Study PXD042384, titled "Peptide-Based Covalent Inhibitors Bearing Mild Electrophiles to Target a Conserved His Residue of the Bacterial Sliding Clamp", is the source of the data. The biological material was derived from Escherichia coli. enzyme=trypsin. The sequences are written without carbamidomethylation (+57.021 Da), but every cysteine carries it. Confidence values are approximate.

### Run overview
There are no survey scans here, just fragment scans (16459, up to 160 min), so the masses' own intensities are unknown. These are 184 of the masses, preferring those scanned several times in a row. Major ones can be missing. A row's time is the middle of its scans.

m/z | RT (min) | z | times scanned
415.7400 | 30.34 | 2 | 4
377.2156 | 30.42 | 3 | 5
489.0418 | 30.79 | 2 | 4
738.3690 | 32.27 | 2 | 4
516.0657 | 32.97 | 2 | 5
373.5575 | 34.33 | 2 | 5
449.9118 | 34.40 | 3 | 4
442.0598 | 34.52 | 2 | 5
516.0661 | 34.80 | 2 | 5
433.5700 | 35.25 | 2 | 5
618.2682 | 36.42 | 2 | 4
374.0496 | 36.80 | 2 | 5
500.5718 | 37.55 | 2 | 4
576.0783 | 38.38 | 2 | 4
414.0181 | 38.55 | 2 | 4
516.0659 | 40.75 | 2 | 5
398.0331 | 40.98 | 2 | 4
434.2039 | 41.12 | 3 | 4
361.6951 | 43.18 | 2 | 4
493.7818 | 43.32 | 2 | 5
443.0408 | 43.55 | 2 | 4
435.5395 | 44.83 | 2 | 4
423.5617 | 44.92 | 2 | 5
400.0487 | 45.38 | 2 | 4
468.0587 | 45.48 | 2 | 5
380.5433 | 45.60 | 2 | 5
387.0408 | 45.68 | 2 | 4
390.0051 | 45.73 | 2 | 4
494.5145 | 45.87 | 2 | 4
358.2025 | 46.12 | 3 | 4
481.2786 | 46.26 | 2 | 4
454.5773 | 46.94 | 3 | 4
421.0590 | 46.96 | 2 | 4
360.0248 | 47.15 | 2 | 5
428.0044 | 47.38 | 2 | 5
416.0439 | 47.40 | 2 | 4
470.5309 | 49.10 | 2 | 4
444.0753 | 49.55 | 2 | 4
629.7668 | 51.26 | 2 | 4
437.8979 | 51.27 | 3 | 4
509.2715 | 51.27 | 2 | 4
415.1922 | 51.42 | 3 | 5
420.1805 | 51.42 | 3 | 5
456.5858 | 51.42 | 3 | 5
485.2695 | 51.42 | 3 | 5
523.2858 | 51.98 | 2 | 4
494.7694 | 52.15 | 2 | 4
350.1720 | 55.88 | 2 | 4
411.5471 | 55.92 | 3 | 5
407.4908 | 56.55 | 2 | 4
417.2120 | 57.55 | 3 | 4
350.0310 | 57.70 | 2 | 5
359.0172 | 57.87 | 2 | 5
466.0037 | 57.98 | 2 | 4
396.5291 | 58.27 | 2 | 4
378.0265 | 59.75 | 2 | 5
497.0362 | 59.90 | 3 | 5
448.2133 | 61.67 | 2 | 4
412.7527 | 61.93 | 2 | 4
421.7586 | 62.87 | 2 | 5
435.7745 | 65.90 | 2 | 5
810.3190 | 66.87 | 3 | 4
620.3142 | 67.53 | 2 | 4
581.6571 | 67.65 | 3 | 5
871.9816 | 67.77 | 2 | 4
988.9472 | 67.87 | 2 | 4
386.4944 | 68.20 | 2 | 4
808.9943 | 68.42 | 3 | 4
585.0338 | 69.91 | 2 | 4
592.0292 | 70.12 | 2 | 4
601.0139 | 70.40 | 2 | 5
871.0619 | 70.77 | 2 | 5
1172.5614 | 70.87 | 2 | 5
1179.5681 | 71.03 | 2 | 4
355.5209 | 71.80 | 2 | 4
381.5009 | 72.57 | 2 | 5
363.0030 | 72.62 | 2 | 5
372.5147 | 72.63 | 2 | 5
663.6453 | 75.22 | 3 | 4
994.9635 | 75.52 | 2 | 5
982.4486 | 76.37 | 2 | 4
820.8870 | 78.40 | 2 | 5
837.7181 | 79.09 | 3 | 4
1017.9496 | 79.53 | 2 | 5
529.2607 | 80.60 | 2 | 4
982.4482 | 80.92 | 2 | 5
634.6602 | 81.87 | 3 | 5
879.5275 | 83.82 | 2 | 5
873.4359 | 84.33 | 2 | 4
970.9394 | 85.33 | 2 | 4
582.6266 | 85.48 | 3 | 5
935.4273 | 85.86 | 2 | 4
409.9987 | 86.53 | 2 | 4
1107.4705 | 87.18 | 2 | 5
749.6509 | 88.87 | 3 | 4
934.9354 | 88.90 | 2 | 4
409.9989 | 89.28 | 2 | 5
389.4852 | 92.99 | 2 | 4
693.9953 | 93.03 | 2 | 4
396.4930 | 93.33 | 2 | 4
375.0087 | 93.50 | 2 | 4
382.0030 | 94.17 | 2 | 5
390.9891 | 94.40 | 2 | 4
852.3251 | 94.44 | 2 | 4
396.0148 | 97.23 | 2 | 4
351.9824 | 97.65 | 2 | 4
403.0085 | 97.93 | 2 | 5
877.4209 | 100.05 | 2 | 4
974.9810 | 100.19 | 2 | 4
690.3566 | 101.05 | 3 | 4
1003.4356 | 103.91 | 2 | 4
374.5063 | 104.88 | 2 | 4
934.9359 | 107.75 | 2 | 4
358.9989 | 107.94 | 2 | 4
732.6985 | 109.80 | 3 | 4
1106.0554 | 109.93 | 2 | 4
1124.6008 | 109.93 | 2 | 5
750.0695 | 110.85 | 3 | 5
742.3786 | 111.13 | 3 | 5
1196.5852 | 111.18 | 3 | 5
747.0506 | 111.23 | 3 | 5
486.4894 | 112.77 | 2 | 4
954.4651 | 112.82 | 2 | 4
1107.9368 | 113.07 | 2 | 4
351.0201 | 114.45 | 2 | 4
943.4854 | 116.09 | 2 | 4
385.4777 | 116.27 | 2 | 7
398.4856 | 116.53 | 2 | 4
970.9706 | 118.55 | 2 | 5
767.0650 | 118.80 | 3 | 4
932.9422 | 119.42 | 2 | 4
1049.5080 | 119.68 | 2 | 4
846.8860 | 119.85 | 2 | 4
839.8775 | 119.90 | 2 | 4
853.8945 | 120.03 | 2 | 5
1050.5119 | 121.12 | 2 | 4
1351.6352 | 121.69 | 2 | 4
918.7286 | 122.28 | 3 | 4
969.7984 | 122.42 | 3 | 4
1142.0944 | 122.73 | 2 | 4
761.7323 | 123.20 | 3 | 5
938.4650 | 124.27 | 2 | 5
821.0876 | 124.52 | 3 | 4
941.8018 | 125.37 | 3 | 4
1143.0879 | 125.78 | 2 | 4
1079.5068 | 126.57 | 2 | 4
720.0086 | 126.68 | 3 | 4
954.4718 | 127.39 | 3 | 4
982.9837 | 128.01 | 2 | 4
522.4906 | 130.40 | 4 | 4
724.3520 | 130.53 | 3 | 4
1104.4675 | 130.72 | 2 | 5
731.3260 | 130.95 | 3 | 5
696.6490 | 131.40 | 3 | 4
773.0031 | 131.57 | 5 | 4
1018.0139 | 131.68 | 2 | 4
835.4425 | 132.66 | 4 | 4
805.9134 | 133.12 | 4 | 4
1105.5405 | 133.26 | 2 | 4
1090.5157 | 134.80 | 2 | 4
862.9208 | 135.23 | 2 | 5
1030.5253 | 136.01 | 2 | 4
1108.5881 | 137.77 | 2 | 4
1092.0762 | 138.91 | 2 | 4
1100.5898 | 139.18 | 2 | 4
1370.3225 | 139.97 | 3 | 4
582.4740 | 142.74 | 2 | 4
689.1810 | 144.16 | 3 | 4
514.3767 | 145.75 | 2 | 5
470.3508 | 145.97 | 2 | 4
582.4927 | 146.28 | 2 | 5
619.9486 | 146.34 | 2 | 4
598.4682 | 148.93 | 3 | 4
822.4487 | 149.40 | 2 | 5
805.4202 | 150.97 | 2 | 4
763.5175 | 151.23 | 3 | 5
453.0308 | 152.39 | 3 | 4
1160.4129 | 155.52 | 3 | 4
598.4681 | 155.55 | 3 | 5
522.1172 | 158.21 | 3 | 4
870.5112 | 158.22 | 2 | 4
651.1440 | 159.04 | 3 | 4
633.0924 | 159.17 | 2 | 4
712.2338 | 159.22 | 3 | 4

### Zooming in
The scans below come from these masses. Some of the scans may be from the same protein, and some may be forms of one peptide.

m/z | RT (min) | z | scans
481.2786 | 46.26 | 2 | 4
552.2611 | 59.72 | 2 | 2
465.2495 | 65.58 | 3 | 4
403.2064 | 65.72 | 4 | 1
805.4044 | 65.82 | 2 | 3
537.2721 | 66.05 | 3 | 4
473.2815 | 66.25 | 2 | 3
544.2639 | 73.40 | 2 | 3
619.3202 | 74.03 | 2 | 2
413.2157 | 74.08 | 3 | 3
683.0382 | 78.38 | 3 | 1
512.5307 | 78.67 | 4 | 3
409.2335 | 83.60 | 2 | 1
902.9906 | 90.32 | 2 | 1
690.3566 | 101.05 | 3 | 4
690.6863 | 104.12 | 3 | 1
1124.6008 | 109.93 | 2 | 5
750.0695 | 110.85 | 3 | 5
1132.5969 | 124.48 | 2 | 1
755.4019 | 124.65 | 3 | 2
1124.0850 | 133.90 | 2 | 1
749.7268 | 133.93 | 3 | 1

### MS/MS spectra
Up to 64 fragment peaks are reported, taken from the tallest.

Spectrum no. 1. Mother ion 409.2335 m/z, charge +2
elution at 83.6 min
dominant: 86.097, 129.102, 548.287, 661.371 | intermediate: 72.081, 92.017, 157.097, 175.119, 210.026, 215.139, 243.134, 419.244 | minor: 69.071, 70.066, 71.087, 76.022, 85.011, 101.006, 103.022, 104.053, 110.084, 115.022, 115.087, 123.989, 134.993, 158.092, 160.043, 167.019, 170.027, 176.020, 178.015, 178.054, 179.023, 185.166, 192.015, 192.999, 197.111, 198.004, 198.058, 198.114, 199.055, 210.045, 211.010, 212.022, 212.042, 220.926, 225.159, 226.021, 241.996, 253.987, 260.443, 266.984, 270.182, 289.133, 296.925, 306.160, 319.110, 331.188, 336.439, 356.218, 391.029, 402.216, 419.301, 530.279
Peptide call: GVIELMR
Confidence: 95%
Protein: Beta sliding clamp (dnaN, P0A990)
Peak annotations: 72.081 imm V, 86.097 imm L/I, 104.053 imm M, 129.102 a2+, 157.097 b2+, 158.092 y1-NH3+, 175.119 y1+, 215.139 internal IE-CO, 243.134 internal IE, 270.182 b3+, 289.133 y2-NH3+, 306.160 y2+, 331.188 y5++, 356.218 internal IEL, 402.216 y3-NH3+, 419.244 y3+, 530.279 y4-H2O+, 548.287 y4+, 661.371 y5+

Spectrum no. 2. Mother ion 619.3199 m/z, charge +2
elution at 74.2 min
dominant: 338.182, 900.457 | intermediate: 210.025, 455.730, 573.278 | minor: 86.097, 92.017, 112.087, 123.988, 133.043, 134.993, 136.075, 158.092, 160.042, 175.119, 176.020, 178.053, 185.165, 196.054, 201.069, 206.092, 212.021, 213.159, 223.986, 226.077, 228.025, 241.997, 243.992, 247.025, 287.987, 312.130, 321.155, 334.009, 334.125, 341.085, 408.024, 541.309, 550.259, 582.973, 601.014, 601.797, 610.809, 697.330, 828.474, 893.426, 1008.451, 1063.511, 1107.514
Peptide call: LVDGRFPDYR
Confidence: 99%
Protein: Beta sliding clamp (dnaN, P0A990)
Peak annotations: 86.097 imm L/I, 112.087 imm R-NH3, 136.075 imm Y, 158.092 y1-NH3+, 175.119 y1+, 185.165 a2+, 213.159 b2+, 321.155 y2-NH3+, 338.182 y2+, 455.730 y7++, 541.309 b5+, 550.259 y4+, 610.809 precursor-NH3++, 697.330 y5+, 893.426 y7-NH3+, 900.457 b8+, 1008.451 y8-NH3+, 1063.511 b9+, 1107.514 y9-NH3+

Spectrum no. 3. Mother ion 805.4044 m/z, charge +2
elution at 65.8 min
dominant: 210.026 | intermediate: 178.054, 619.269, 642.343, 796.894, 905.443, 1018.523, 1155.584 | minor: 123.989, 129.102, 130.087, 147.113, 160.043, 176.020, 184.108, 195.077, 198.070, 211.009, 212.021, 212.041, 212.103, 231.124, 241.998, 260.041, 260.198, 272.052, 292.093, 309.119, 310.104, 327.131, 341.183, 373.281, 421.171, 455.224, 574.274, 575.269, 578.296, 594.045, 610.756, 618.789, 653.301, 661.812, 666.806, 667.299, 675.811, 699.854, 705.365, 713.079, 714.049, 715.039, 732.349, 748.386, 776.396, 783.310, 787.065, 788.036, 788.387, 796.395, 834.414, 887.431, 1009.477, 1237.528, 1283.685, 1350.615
Peptide call: NPDKHLEAGCDLLK
Confidence: 99%
Protein: Beta sliding clamp (dnaN, P0A990)
Peak annotations: 129.102 y1-H2O+, 130.087 y1-NH3+, 147.113 y1+, 184.108 a2+, 195.077 b2-NH3+, 212.103 b2+, 260.198 y2+, 309.119 b3-H2O+, 310.104 b3-NH3+, 327.131 b3+, 341.183 internal PDK, 373.281 y3+, 455.224 b4+, 574.274 b5-H2O+, 578.296 y10++, 610.756 b11-NH3++, 619.269 b11++, 642.343 y11++, 666.806 b12-H2O++, 667.299 b12-NH3++, 675.811 b12++, 699.854 y12++, 705.365 b6+, 732.349 b13++, 748.386 y13++, 776.396 y7+, 796.395 precursor-H2O++, 796.894 precursor-NH3++, 834.414 b7+, 887.431 b8-H2O+, 905.443 b8+, 1018.523 y9+, 1155.584 y10+, 1237.528 b11+, 1283.685 y11+, 1350.615 b12+

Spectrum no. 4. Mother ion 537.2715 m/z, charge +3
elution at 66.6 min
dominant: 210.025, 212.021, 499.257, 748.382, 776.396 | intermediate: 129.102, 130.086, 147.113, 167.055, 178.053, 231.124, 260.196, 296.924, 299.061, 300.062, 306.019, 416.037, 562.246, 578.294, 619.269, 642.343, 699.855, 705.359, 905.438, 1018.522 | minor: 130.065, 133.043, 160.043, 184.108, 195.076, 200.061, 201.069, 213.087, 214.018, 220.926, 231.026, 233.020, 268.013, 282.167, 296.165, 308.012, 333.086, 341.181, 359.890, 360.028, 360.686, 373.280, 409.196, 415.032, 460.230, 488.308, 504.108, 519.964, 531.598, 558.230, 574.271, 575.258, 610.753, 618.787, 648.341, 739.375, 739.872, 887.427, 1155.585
Same neutral mass as scan 3, at another charge. Recurring here: scan 3's y3+, y7+, y9+, y10+, y10++, y11++, y12++ and y13++.
Peptide call: NPDKHLEAGCDLLK
Confidence: 99%
Protein: Beta sliding clamp (dnaN, P0A990)
Peak annotations: 129.102 y1-H2O+, 130.086 y1-NH3+, 133.043 imm C(cam), 147.113 y1+, 184.108 a2+, 195.076 b2-NH3+, 213.087 internal PD, 260.196 y2+, 333.086 internal GCD, 341.181 internal PDK, 373.280 y3+, 409.196 b7-NH3++, 488.308 y4+, 499.257 y13+++, 531.598 precursor-NH3+++, 574.271 b5-H2O+, 575.258 b5-NH3+, 578.294 y10++, 610.753 b11-NH3++, 619.269 b11++, 642.343 y11++, 648.341 y5+, 699.855 y12++, 739.375 y13-H2O++, 739.872 y13-NH3++, 748.382 y13++, 776.396 y7+, 905.438 b8+, 1018.522 y9+, 1155.585 y10+

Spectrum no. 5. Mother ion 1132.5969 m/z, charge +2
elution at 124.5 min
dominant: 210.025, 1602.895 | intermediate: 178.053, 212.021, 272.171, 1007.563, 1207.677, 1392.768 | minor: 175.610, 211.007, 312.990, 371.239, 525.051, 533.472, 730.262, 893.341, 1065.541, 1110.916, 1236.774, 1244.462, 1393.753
Peptide call: LAVCSMPIGQSLPSH[Oxidation]SVIVPR
Confidence: 35%
Next best: other (65%)
Protein: Beta sliding clamp (dnaN, P0A990), if the peptide is right
Peak annotations: 272.171 y2+, 371.239 y3+, 1007.563 y9+, 1207.677 y11+, 1392.768 y13+, 1602.895 y15+

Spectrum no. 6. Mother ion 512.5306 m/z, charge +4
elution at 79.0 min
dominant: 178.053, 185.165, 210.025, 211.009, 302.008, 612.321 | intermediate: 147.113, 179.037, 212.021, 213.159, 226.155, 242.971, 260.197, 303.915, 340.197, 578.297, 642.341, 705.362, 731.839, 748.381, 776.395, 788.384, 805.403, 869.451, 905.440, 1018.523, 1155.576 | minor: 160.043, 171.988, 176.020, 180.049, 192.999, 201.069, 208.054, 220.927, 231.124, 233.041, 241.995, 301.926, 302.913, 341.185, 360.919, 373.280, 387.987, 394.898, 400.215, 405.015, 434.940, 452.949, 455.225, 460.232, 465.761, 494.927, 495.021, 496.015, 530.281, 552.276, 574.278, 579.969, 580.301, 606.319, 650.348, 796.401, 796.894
Against scan 3, the neutral mass is about 437.30 Da heavier. The peaks in common include scan 3's y2+, y3+, y7+, y9+, y10+, y10++, y11++ and y13++.
Peptide call: VLPKNPDKHLEAGCDLLK
Confidence: 99%
Protein: Beta sliding clamp (dnaN, P0A990)
Peak annotations: 147.113 y1+, 185.165 a2+, 213.159 b2+, 260.197 y2+, 340.197 internal PKN, 373.280 y3+, 455.225 internal KNPD, 552.276 internal PKNPD, 578.297 y10++, 579.969 y15+++, 580.301 y15+++ M+1, 612.321 y16+++, 642.341 y11++, 705.362 y6+, 748.381 y13++, 776.395 y7+, 796.401 y14-H2O++, 796.894 y14-NH3++, 805.403 y14++, 869.451 y15++, 905.440 y8+, 1018.523 y9+, 1155.576 y10+

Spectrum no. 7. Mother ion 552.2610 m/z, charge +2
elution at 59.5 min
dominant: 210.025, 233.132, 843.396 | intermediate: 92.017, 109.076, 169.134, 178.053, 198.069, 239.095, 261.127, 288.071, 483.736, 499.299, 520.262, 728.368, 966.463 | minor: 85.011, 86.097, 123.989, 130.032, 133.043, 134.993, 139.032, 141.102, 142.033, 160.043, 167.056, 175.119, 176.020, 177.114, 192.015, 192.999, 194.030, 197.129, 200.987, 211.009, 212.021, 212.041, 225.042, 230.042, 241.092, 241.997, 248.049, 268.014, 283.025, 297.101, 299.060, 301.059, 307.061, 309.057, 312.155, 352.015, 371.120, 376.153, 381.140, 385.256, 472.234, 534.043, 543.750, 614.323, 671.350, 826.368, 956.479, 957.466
Peptide call: M[Oxidation]LDGGDNPLR
Confidence: 99%
Protein: Beta sliding clamp (dnaN, P0A990)
Peak annotations: 86.097 imm L/I, 175.119 y1+, 197.129 b2-CH4SO+, 233.132 a2+, 261.127 b2+, 312.155 b3-CH4SO+, 376.153 b3+, 385.256 y3+, 499.299 y4+, 520.262 precursor-CH4SO++, 543.750 precursor-NH3++, 614.323 y5+, 671.350 y6+, 728.368 y7+, 826.368 y8-NH3+, 843.396 y8+, 956.479 y9+

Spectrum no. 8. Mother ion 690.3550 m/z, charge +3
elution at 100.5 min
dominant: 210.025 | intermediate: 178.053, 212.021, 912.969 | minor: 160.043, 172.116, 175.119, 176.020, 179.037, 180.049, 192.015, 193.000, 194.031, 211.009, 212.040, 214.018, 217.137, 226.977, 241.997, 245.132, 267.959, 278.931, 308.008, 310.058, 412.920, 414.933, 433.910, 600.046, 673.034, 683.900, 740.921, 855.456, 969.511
Peptide call: MLDGGDNPLRVQIGSNNIR
Confidence: 90%
Protein: Beta sliding clamp (dnaN, P0A990)
Peak annotations: 175.119 y1+, 217.137 a2+, 245.132 b2+, 683.900 y12++, 740.921 y13++, 855.456 y16++, 912.969 y17++, 969.511 y18++

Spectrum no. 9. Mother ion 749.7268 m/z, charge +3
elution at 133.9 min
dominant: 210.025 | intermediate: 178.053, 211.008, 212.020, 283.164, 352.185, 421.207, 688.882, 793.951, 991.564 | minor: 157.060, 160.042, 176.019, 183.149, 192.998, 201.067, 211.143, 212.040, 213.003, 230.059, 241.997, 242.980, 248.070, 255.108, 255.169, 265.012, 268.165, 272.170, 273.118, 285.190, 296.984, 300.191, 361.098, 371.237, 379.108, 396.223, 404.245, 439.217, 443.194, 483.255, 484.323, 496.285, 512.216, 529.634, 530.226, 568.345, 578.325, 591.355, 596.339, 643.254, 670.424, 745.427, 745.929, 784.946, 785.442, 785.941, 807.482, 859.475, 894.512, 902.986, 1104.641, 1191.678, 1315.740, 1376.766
Peptide call: none found

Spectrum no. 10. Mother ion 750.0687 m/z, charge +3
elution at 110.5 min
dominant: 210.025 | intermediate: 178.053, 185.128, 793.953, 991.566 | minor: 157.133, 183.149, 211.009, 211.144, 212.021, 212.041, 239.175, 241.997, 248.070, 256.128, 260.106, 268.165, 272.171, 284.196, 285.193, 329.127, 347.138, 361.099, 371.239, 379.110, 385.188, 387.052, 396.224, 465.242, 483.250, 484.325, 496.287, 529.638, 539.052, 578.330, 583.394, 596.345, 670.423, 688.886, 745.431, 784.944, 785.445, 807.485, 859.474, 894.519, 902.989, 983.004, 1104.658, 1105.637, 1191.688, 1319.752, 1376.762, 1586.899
Peptide call: LAVCSMPIGQSLPSHSVIVPR
Confidence: 99%
Protein: Beta sliding clamp (dnaN, P0A990)
Peak annotations: 157.133 a2+, 183.149 internal PI-CO, 185.128 b2+, 211.144 internal PI, 248.070 internal CS, 260.106 internal VC, 268.165 internal PIG, 272.171 y2+, 284.196 b3+, 329.127 internal VCS-H2O, 347.138 internal VCS, 361.099 internal CSM-H2O, 371.239 y3+, 379.110 internal CSM, 396.224 internal PIGQ, 484.325 y4+, 496.287 y9++, 583.394 y5+, 596.345 y11++, 670.423 y6+, 688.886 y13++, 745.431 y14++, 784.944 y15-H2O++, 785.445 y15-NH3++, 793.953 y15++, 807.485 y7+, 859.474 y16++, 894.519 y8+, 902.989 y17++, 983.004 y18++, 991.566 y9+, 1104.658 y10+, 1191.688 y11+, 1319.752 y12+, 1376.762 y13+, 1586.899 y15+

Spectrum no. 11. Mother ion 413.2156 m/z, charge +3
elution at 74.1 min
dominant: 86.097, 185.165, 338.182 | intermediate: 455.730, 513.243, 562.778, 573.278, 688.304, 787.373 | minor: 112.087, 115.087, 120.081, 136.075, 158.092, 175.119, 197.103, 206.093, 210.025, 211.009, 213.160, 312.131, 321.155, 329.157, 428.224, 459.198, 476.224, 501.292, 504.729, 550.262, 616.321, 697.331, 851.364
Same neutral mass as scan 2, in a different charge state and at about the same time. Shared peaks include that scan's b2+, y1+, y2+, y4+, y5+ and y7++.
Peptide call: LVDGRFPDYR
Confidence: 99%
Protein: Beta sliding clamp (dnaN, P0A990)
Peak annotations: 86.097 imm L/I, 112.087 imm R-NH3, 120.081 imm F, 136.075 imm Y, 158.092 y1-NH3+, 175.119 y1+, 185.165 a2+, 213.160 b2+, 321.155 y2-NH3+, 329.157 internal DGR, 338.182 y2+, 428.224 internal VDGR, 455.730 y7++, 476.224 internal DGRF, 504.729 y8-NH3++, 513.243 y8++, 550.262 y4+, 562.778 y9++, 697.331 y5+

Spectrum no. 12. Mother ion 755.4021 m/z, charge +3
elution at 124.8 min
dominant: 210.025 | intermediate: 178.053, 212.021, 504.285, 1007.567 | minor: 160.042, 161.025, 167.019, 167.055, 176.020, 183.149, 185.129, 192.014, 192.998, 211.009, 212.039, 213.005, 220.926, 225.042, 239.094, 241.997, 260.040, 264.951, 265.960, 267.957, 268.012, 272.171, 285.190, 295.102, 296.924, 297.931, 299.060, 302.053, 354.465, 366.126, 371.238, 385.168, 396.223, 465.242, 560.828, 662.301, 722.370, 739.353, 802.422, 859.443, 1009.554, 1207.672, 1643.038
Peptide call: LAVCSMPIGQSLPSH[Oxidation]SVIVPR
Confidence: 35%
Next best: other (65%)
Protein: Beta sliding clamp (dnaN, P0A990), if the peptide is right
Peak annotations: 185.129 b2+, 272.171 y2+, 371.238 y3+, 504.285 y9++, 560.828 y10++, 662.301 b6+, 1007.567 y9+, 1207.672 y11+

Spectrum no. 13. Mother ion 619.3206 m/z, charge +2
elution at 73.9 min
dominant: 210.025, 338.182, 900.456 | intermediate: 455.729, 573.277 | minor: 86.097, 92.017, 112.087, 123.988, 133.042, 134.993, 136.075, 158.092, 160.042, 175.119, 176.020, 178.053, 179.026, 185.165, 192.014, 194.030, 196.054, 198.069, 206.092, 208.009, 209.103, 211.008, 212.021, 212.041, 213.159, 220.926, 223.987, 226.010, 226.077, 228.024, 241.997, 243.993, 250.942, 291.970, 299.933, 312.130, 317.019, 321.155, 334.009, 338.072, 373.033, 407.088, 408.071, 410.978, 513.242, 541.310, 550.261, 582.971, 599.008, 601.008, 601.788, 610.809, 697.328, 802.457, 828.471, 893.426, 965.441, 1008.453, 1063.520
Same precursor as scan 2 and at about the same time. Recurring here: that scan's b5+, b8+, b9+, y1+, y2+, y4+, y5+ and y7++.
Peptide call: LVDGRFPDYR
Confidence: 98%
Protein: Beta sliding clamp (dnaN, P0A990)
Peak annotations: 86.097 imm L/I, 112.087 imm R-NH3, 136.075 imm Y, 158.092 y1-NH3+, 175.119 y1+, 185.165 a2+, 213.159 b2+, 321.155 y2-NH3+, 338.182 y2+, 455.729 y7++, 513.242 y8++, 541.310 b5+, 550.261 y4+, 610.809 precursor-NH3++, 697.328 y5+, 893.426 y7-NH3+, 900.456 b8+, 1008.453 y8-NH3+, 1063.520 b9+

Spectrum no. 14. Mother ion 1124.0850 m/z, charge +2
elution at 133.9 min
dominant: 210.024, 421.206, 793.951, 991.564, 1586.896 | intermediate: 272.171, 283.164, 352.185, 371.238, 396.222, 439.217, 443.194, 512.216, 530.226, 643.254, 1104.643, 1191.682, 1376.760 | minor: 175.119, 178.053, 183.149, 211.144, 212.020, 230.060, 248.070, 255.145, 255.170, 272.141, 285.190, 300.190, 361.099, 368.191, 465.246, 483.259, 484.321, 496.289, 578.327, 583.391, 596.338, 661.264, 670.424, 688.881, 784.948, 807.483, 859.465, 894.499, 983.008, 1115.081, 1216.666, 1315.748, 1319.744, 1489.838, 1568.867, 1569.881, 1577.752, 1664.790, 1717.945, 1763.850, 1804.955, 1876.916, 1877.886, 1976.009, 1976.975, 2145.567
Peptide call: none found

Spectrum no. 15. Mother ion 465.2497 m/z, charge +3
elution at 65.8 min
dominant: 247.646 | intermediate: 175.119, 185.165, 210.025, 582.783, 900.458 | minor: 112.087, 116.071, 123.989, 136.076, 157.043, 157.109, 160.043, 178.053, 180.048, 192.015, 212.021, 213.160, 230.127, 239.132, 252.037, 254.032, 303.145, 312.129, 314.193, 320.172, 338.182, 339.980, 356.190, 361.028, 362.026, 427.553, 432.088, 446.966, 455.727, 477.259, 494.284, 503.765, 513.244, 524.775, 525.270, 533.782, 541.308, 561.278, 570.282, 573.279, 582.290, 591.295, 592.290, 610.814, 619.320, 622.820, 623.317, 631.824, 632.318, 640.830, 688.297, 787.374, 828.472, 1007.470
Compared with scan 13, this peptide measures about 156.10 Da heavier. The peaks in common include scan 13's b2+, b5+, b8+ and y1+. Moved by the same mass, divided by the ion's charge: that scan's y2+ to 494.284 (y3+ here), y7++ to 533.782 (y8++ here), y8++ to 591.295 (y9++ here).
Peptide call: LVDGRFPDYRR
Confidence: 99%
Protein: Beta sliding clamp (dnaN, P0A990)
Peak annotations: 112.087 imm R-NH3, 136.076 imm Y, 157.109 y1-H2O+, 175.119 y1+, 185.165 a2+, 213.160 b2+, 239.132 y3-NH3++, 247.646 y3++, 314.193 y2-NH3+, 320.172 internal YR, 356.190 y8+++, 427.553 y10+++, 477.259 y3-NH3+, 494.284 y3+, 524.775 y8-H2O++, 525.270 y8-NH3++, 533.782 y8++, 541.308 b5+, 582.290 y9-H2O++, 582.783 y9-NH3++, 591.295 y9++, 592.290 y4-NH3+, 631.824 y10-H2O++, 632.318 y10-NH3++, 640.830 y10++, 900.458 b8+

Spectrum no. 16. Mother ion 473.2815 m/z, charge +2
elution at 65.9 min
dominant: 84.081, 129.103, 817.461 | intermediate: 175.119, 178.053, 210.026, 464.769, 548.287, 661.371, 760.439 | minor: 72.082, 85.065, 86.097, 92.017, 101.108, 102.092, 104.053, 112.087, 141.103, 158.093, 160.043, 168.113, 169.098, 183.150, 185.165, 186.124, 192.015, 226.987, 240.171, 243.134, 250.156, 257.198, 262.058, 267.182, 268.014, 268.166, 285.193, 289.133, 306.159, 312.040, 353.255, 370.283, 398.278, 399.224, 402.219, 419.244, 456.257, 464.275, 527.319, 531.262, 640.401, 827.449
Compared with scan 1, this peptide measures about 128.10 Da heavier. The peaks in common include scan 1's y1+, y2+, y3+, y4+ and y5+. Moved by the same mass: scan 1's b2+ to 285.193 (b3+ here), b3+ to 398.278 (b4+ here).
Peptide call: KGVIELMR
Confidence: 99%
Protein: Beta sliding clamp (dnaN, P0A990)
Peak annotations: 72.082 imm V, 84.081 imm K-NH3, 86.097 imm L/I, 101.108 a1+, 104.053 imm M, 112.087 imm R-NH3, 158.093 y1-NH3+, 168.113 b2-H2O+, 169.098 b2-NH3+, 175.119 y1+, 186.124 b2+, 243.134 internal IE, 257.198 a3+, 267.182 b3-H2O+, 268.166 b3-NH3+, 285.193 b3+, 289.133 y2-NH3+, 306.159 y2+, 370.283 a4+, 398.278 b4+, 399.224 internal GVIE, 402.219 y3-NH3+, 419.244 y3+, 464.275 precursor-H2O++, 464.769 precursor-NH3++, 527.319 b5+, 531.262 y4-NH3+, 548.287 y4+, 640.401 b6+, 661.371 y5+, 760.439 y6+, 817.461 y7+

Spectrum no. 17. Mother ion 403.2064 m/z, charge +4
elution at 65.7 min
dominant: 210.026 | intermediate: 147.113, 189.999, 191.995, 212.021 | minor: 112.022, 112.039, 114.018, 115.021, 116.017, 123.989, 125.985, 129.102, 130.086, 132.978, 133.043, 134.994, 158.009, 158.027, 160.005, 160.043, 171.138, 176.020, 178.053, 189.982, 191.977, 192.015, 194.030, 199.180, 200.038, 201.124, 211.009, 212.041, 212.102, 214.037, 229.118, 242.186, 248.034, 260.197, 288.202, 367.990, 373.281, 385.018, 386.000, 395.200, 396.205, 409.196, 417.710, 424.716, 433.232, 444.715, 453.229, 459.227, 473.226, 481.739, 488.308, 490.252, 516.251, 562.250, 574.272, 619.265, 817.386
The same neutral mass as scan 3, in a different charge state and at about the same time. Shared peaks include scan 3's b2+, b11++, y1+, y2+ and y3+.
Peptide call: NPDKHLEAGCDLLK
Confidence: 90%
Protein: Beta sliding clamp (dnaN, P0A990)
Peak annotations: 129.102 y1-H2O+, 130.086 y1-NH3+, 133.043 imm C(cam), 147.113 y1+, 212.102 b2+, 242.186 y2-H2O+, 260.197 y2+, 373.281 y3+, 409.196 b7-NH3++, 417.710 b7++, 444.715 b8-NH3++, 453.229 b8++, 473.226 b9-NH3++, 481.739 b9++, 488.308 y4+, 574.272 b5-H2O+, 619.265 b11++, 817.386 b7-NH3+

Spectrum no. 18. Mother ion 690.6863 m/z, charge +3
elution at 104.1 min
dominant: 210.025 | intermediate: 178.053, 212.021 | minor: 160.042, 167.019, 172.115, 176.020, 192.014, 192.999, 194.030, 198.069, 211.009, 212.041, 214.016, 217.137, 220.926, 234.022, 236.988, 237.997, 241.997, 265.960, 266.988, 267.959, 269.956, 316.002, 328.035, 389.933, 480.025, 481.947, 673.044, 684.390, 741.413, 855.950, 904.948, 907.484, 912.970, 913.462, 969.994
Peptide call: MLDGGDNPLRVQIGSN[Deamidated]NIR
Confidence: 45%
Next best: MLDGGDNPLRVQIGSNN[Deamidated]IR (30%); MLDGGDNPLRVQ[Deamidated]IGSNNIR (10%); other (15%)
Protein: Beta sliding clamp (dnaN, P0A990)
Peak annotations under the best match: 217.137 a2+, 684.390 y12++, 741.413 y13++, 855.950 y16++, 904.948 y17-NH3++, 913.462 y17++, 969.994 y18++

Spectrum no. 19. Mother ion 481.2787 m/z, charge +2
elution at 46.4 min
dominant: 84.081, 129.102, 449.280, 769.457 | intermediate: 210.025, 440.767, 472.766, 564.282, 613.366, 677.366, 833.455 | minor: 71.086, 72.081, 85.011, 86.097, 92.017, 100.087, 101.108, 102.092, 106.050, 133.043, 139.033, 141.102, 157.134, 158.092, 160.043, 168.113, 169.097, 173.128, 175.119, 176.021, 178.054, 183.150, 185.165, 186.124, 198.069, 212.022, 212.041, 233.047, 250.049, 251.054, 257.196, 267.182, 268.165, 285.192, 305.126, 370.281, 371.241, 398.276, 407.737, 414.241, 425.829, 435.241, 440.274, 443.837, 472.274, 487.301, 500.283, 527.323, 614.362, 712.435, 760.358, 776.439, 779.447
Relative to scan 16, this peptide measures about 15.99 Da heavier. Recurring here: scan 16's b2+, b3+, b4+, b5+ and y1+. Moved by the same mass: scan 16's y3+ to 435.241, y4+ to 564.282, y5+ to 677.366, y6+ to 776.439, y7+ to 833.455.
Peptide call: KGVIELM[Oxidation]R
Confidence: 99%
Protein: Beta sliding clamp (dnaN, P0A990)
Peak annotations: 72.081 imm V, 84.081 imm K-NH3, 86.097 imm L/I, 101.108 a1+, 158.092 y1-NH3+, 168.113 b2-H2O+, 169.097 b2-NH3+, 175.119 y1+, 186.124 b2+, 257.196 a3+, 267.182 b3-H2O+, 268.165 b3-NH3+, 285.192 b3+, 305.126 y2-NH3+, 370.281 a4+, 371.241 y3-CH4SO+, 398.276 b4+, 435.241 y3+, 449.280 precursor-CH4SO++, 472.274 precursor-H2O++, 472.766 precursor-NH3++, 500.283 y4-CH4SO+, 527.323 b5+, 564.282 y4+, 613.366 y5-CH4SO+, 677.366 y5+, 712.435 y6-CH4SO+, 769.457 y7-CH4SO+, 776.439 y6+, 833.455 y7+

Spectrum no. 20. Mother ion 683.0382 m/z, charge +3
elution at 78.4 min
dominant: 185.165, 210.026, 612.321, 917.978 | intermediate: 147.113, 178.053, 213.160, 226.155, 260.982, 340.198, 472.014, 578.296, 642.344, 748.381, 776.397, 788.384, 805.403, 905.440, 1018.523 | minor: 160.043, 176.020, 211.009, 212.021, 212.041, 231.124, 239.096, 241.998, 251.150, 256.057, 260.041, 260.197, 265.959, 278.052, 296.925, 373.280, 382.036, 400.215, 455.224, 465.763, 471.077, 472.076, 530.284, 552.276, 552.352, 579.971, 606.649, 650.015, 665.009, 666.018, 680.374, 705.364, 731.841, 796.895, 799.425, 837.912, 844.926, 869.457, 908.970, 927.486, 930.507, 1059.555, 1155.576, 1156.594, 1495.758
The same neutral mass as scan 6, in a different charge state. Recurring here: that scan's y10+, y10++, y11++, y13++, y14++, y15++, y15+++ and y16+++.
Peptide call: VLPKNPDKHLEAGCDLLK
Confidence: 99%
Protein: Beta sliding clamp (dnaN, P0A990)
Peak annotations: 147.113 y1+, 185.165 a2+, 213.160 b2+, 260.197 y2+, 340.198 internal PKN, 373.280 y3+, 455.224 internal KNPD, 552.276 internal PKNPD, 552.352 b5+, 578.296 y10++, 579.971 y15+++, 612.321 y16+++, 642.344 y11++, 650.015 y17+++, 680.374 internal PKNPDK, 705.364 y6+, 748.381 y13++, 776.397 y7+, 796.895 y14-NH3++, 805.403 y14++, 837.912 b15++, 869.457 y15++, 905.440 y8+, 908.970 y16-H2O++, 917.978 y16++, 1018.523 y9+, 1155.576 y10+, 1495.758 y13+

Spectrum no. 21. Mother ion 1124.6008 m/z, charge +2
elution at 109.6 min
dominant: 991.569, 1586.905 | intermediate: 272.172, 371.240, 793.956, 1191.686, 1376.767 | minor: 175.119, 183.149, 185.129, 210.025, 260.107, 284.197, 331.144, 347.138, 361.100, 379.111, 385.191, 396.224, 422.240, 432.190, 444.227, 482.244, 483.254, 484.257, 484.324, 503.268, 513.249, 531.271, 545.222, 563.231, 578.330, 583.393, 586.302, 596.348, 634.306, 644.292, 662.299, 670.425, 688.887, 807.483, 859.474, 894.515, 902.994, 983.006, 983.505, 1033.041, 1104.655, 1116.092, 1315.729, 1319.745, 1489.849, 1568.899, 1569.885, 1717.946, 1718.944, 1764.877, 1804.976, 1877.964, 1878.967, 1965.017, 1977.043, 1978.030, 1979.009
The same neutral mass as scan 10, at another charge. Recurring here: scan 10's y12+, y13+, y13++, y15+, y15++, y16++, y17++ and y18++.
Peptide call: LAVCSMPIGQSLPSHSVIVPR
Confidence: 99%
Protein: Beta sliding clamp (dnaN, P0A990)
Peak annotations: 175.119 y1+, 185.129 b2+, 260.107 internal VC, 272.172 y2+, 284.197 b3+, 331.144 internal AVC, 347.138 internal VCS, 361.100 internal CSM-H2O, 371.240 y3+, 379.111 internal CSM, 396.224 internal PIGQ, 444.227 b4+, 483.254 internal PIGQS, 484.324 y4+, 513.249 b5-H2O+, 583.393 y5+, 596.348 y11++, 634.306 a6+, 644.292 b6-H2O+, 662.299 b6+, 670.425 y6+, 688.887 y13++, 793.956 y15++, 807.483 y7+, 859.474 y16++, 894.515 y8+, 902.994 y17++, 983.006 y18++, 983.505 y18++ M+1, 991.569 y9+, 1104.655 y10+, 1116.092 precursor-NH3++, 1191.686 y11+, 1319.745 y12+, 1376.767 y13+, 1489.849 y14+, 1568.899 y15-H2O+, 1569.885 y15-NH3+, 1586.905 y15+, 1717.946 y16+, 1718.944 y16+ M+1, 1764.877 b17+, 1804.976 y17+, 1877.964 b18+, 1878.967 b18+ M+1, 1965.017 y18+, 1977.043 b19+, 1978.030 b19+ M+1

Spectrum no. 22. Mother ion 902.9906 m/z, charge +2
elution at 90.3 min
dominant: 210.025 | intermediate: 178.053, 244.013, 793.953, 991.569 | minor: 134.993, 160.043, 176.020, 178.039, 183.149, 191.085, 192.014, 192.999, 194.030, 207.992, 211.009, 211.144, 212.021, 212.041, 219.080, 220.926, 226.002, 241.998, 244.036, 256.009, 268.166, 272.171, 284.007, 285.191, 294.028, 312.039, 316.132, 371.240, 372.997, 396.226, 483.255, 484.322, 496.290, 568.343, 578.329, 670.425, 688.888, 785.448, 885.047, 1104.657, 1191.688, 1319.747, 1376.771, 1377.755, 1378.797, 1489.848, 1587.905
Against scan 10, this peptide measures about 443.22 Da lighter. Shared peaks include that scan's y9+, y9++, y10+, y11+, y12+, y13+, y13++ and y15++.
Peptide call: SMPIGQSLPSHSVIVPR
Confidence: 99%
Protein: Beta sliding clamp (dnaN, P0A990)
Peak annotations: 191.085 a2+, 219.080 b2+, 268.166 internal PIG, 272.171 y2+, 316.132 b3+, 371.240 y3+, 396.226 internal PIGQ, 483.255 internal PIGQS, 484.322 y4+, 496.290 y9++, 670.425 y6+, 688.888 y13++, 785.448 y15-NH3++, 793.953 y15++, 991.569 y9+, 1104.657 y10+, 1191.688 y11+, 1319.747 y12+, 1376.771 y13+, 1489.848 y14+

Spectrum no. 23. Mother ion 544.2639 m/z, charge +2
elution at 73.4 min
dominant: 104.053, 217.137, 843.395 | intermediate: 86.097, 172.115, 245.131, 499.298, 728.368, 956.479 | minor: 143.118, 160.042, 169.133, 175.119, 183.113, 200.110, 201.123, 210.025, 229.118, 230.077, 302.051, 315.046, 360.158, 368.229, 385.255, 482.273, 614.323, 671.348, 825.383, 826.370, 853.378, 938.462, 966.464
Compared with scan 7, this peptide measures about 15.99 Da lighter. Shared peaks include scan 7's y1+, y3+, y4+, y5+, y6+, y7+, y8+ and y9+. Shifted by that mass: scan 7's b2+ to 245.131, b3+ to 360.158.
Peptide call: MLDGGDNPLR
Confidence: 99%
Protein: Beta sliding clamp (dnaN, P0A990)
Peak annotations: 86.097 imm L/I, 104.053 imm M, 175.119 y1+, 201.123 internal LD-CO, 217.137 a2+, 229.118 internal LD, 230.077 internal DN, 245.131 b2+, 360.158 b3+, 368.229 y3-NH3+, 385.255 y3+, 482.273 y4-NH3+, 499.298 y4+, 614.323 y5+, 671.348 y6+, 728.368 y7+, 825.383 y8-H2O+, 826.370 y8-NH3+, 843.395 y8+, 938.462 y9-H2O+, 956.479 y9+

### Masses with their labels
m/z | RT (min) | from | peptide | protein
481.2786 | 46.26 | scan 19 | KGVIELM[Oxidation]R | dnaN
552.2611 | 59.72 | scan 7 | M[Oxidation]LDGGDNPLR | dnaN
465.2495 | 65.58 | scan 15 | LVDGRFPDYRR | dnaN
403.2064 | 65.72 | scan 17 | NPDKHLEAGCDLLK | dnaN
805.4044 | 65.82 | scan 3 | NPDKHLEAGCDLLK | dnaN
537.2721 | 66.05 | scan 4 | NPDKHLEAGCDLLK | dnaN
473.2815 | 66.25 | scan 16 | KGVIELMR | dnaN
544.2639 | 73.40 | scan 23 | MLDGGDNPLR | dnaN
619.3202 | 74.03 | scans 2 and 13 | LVDGRFPDYR | dnaN
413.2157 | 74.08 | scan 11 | LVDGRFPDYR | dnaN
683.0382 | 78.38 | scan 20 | VLPKNPDKHLEAGCDLLK | dnaN
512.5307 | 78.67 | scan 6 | VLPKNPDKHLEAGCDLLK | dnaN
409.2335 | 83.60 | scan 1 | GVIELMR | dnaN
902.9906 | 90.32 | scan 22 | SMPIGQSLPSHSVIVPR | dnaN
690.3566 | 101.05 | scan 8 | MLDGGDNPLRVQIGSNNIR | dnaN
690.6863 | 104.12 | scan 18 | MLDGGDNPLRVQIGSN[Deamidated]NIR (site uncertain) | dnaN
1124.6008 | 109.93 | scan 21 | LAVCSMPIGQSLPSHSVIVPR | dnaN
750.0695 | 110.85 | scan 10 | LAVCSMPIGQSLPSHSVIVPR | dnaN
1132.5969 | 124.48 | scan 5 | LAVCSMPIGQSLPSH[Oxidation]SVIVPR (only a guess) | dnaN, if the peptide is right
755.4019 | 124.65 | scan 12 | LAVCSMPIGQSLPSH[Oxidation]SVIVPR (only a guess) | dnaN, if the peptide is right
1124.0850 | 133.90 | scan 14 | unassigned | -
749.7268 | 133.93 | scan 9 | unassigned | -

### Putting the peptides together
- Scans 1, 2, 3, 4, 6, 7, 8, 10, 11, 13, 15, 16, 17, 18, 19, 20, 21, 22 and 23: 10 peptides of Beta sliding clamp (dnaN, P0A990). These scans cover residues 177-224 and 236-264 of its 366 residues. Scans 5 and 12 may belong here too.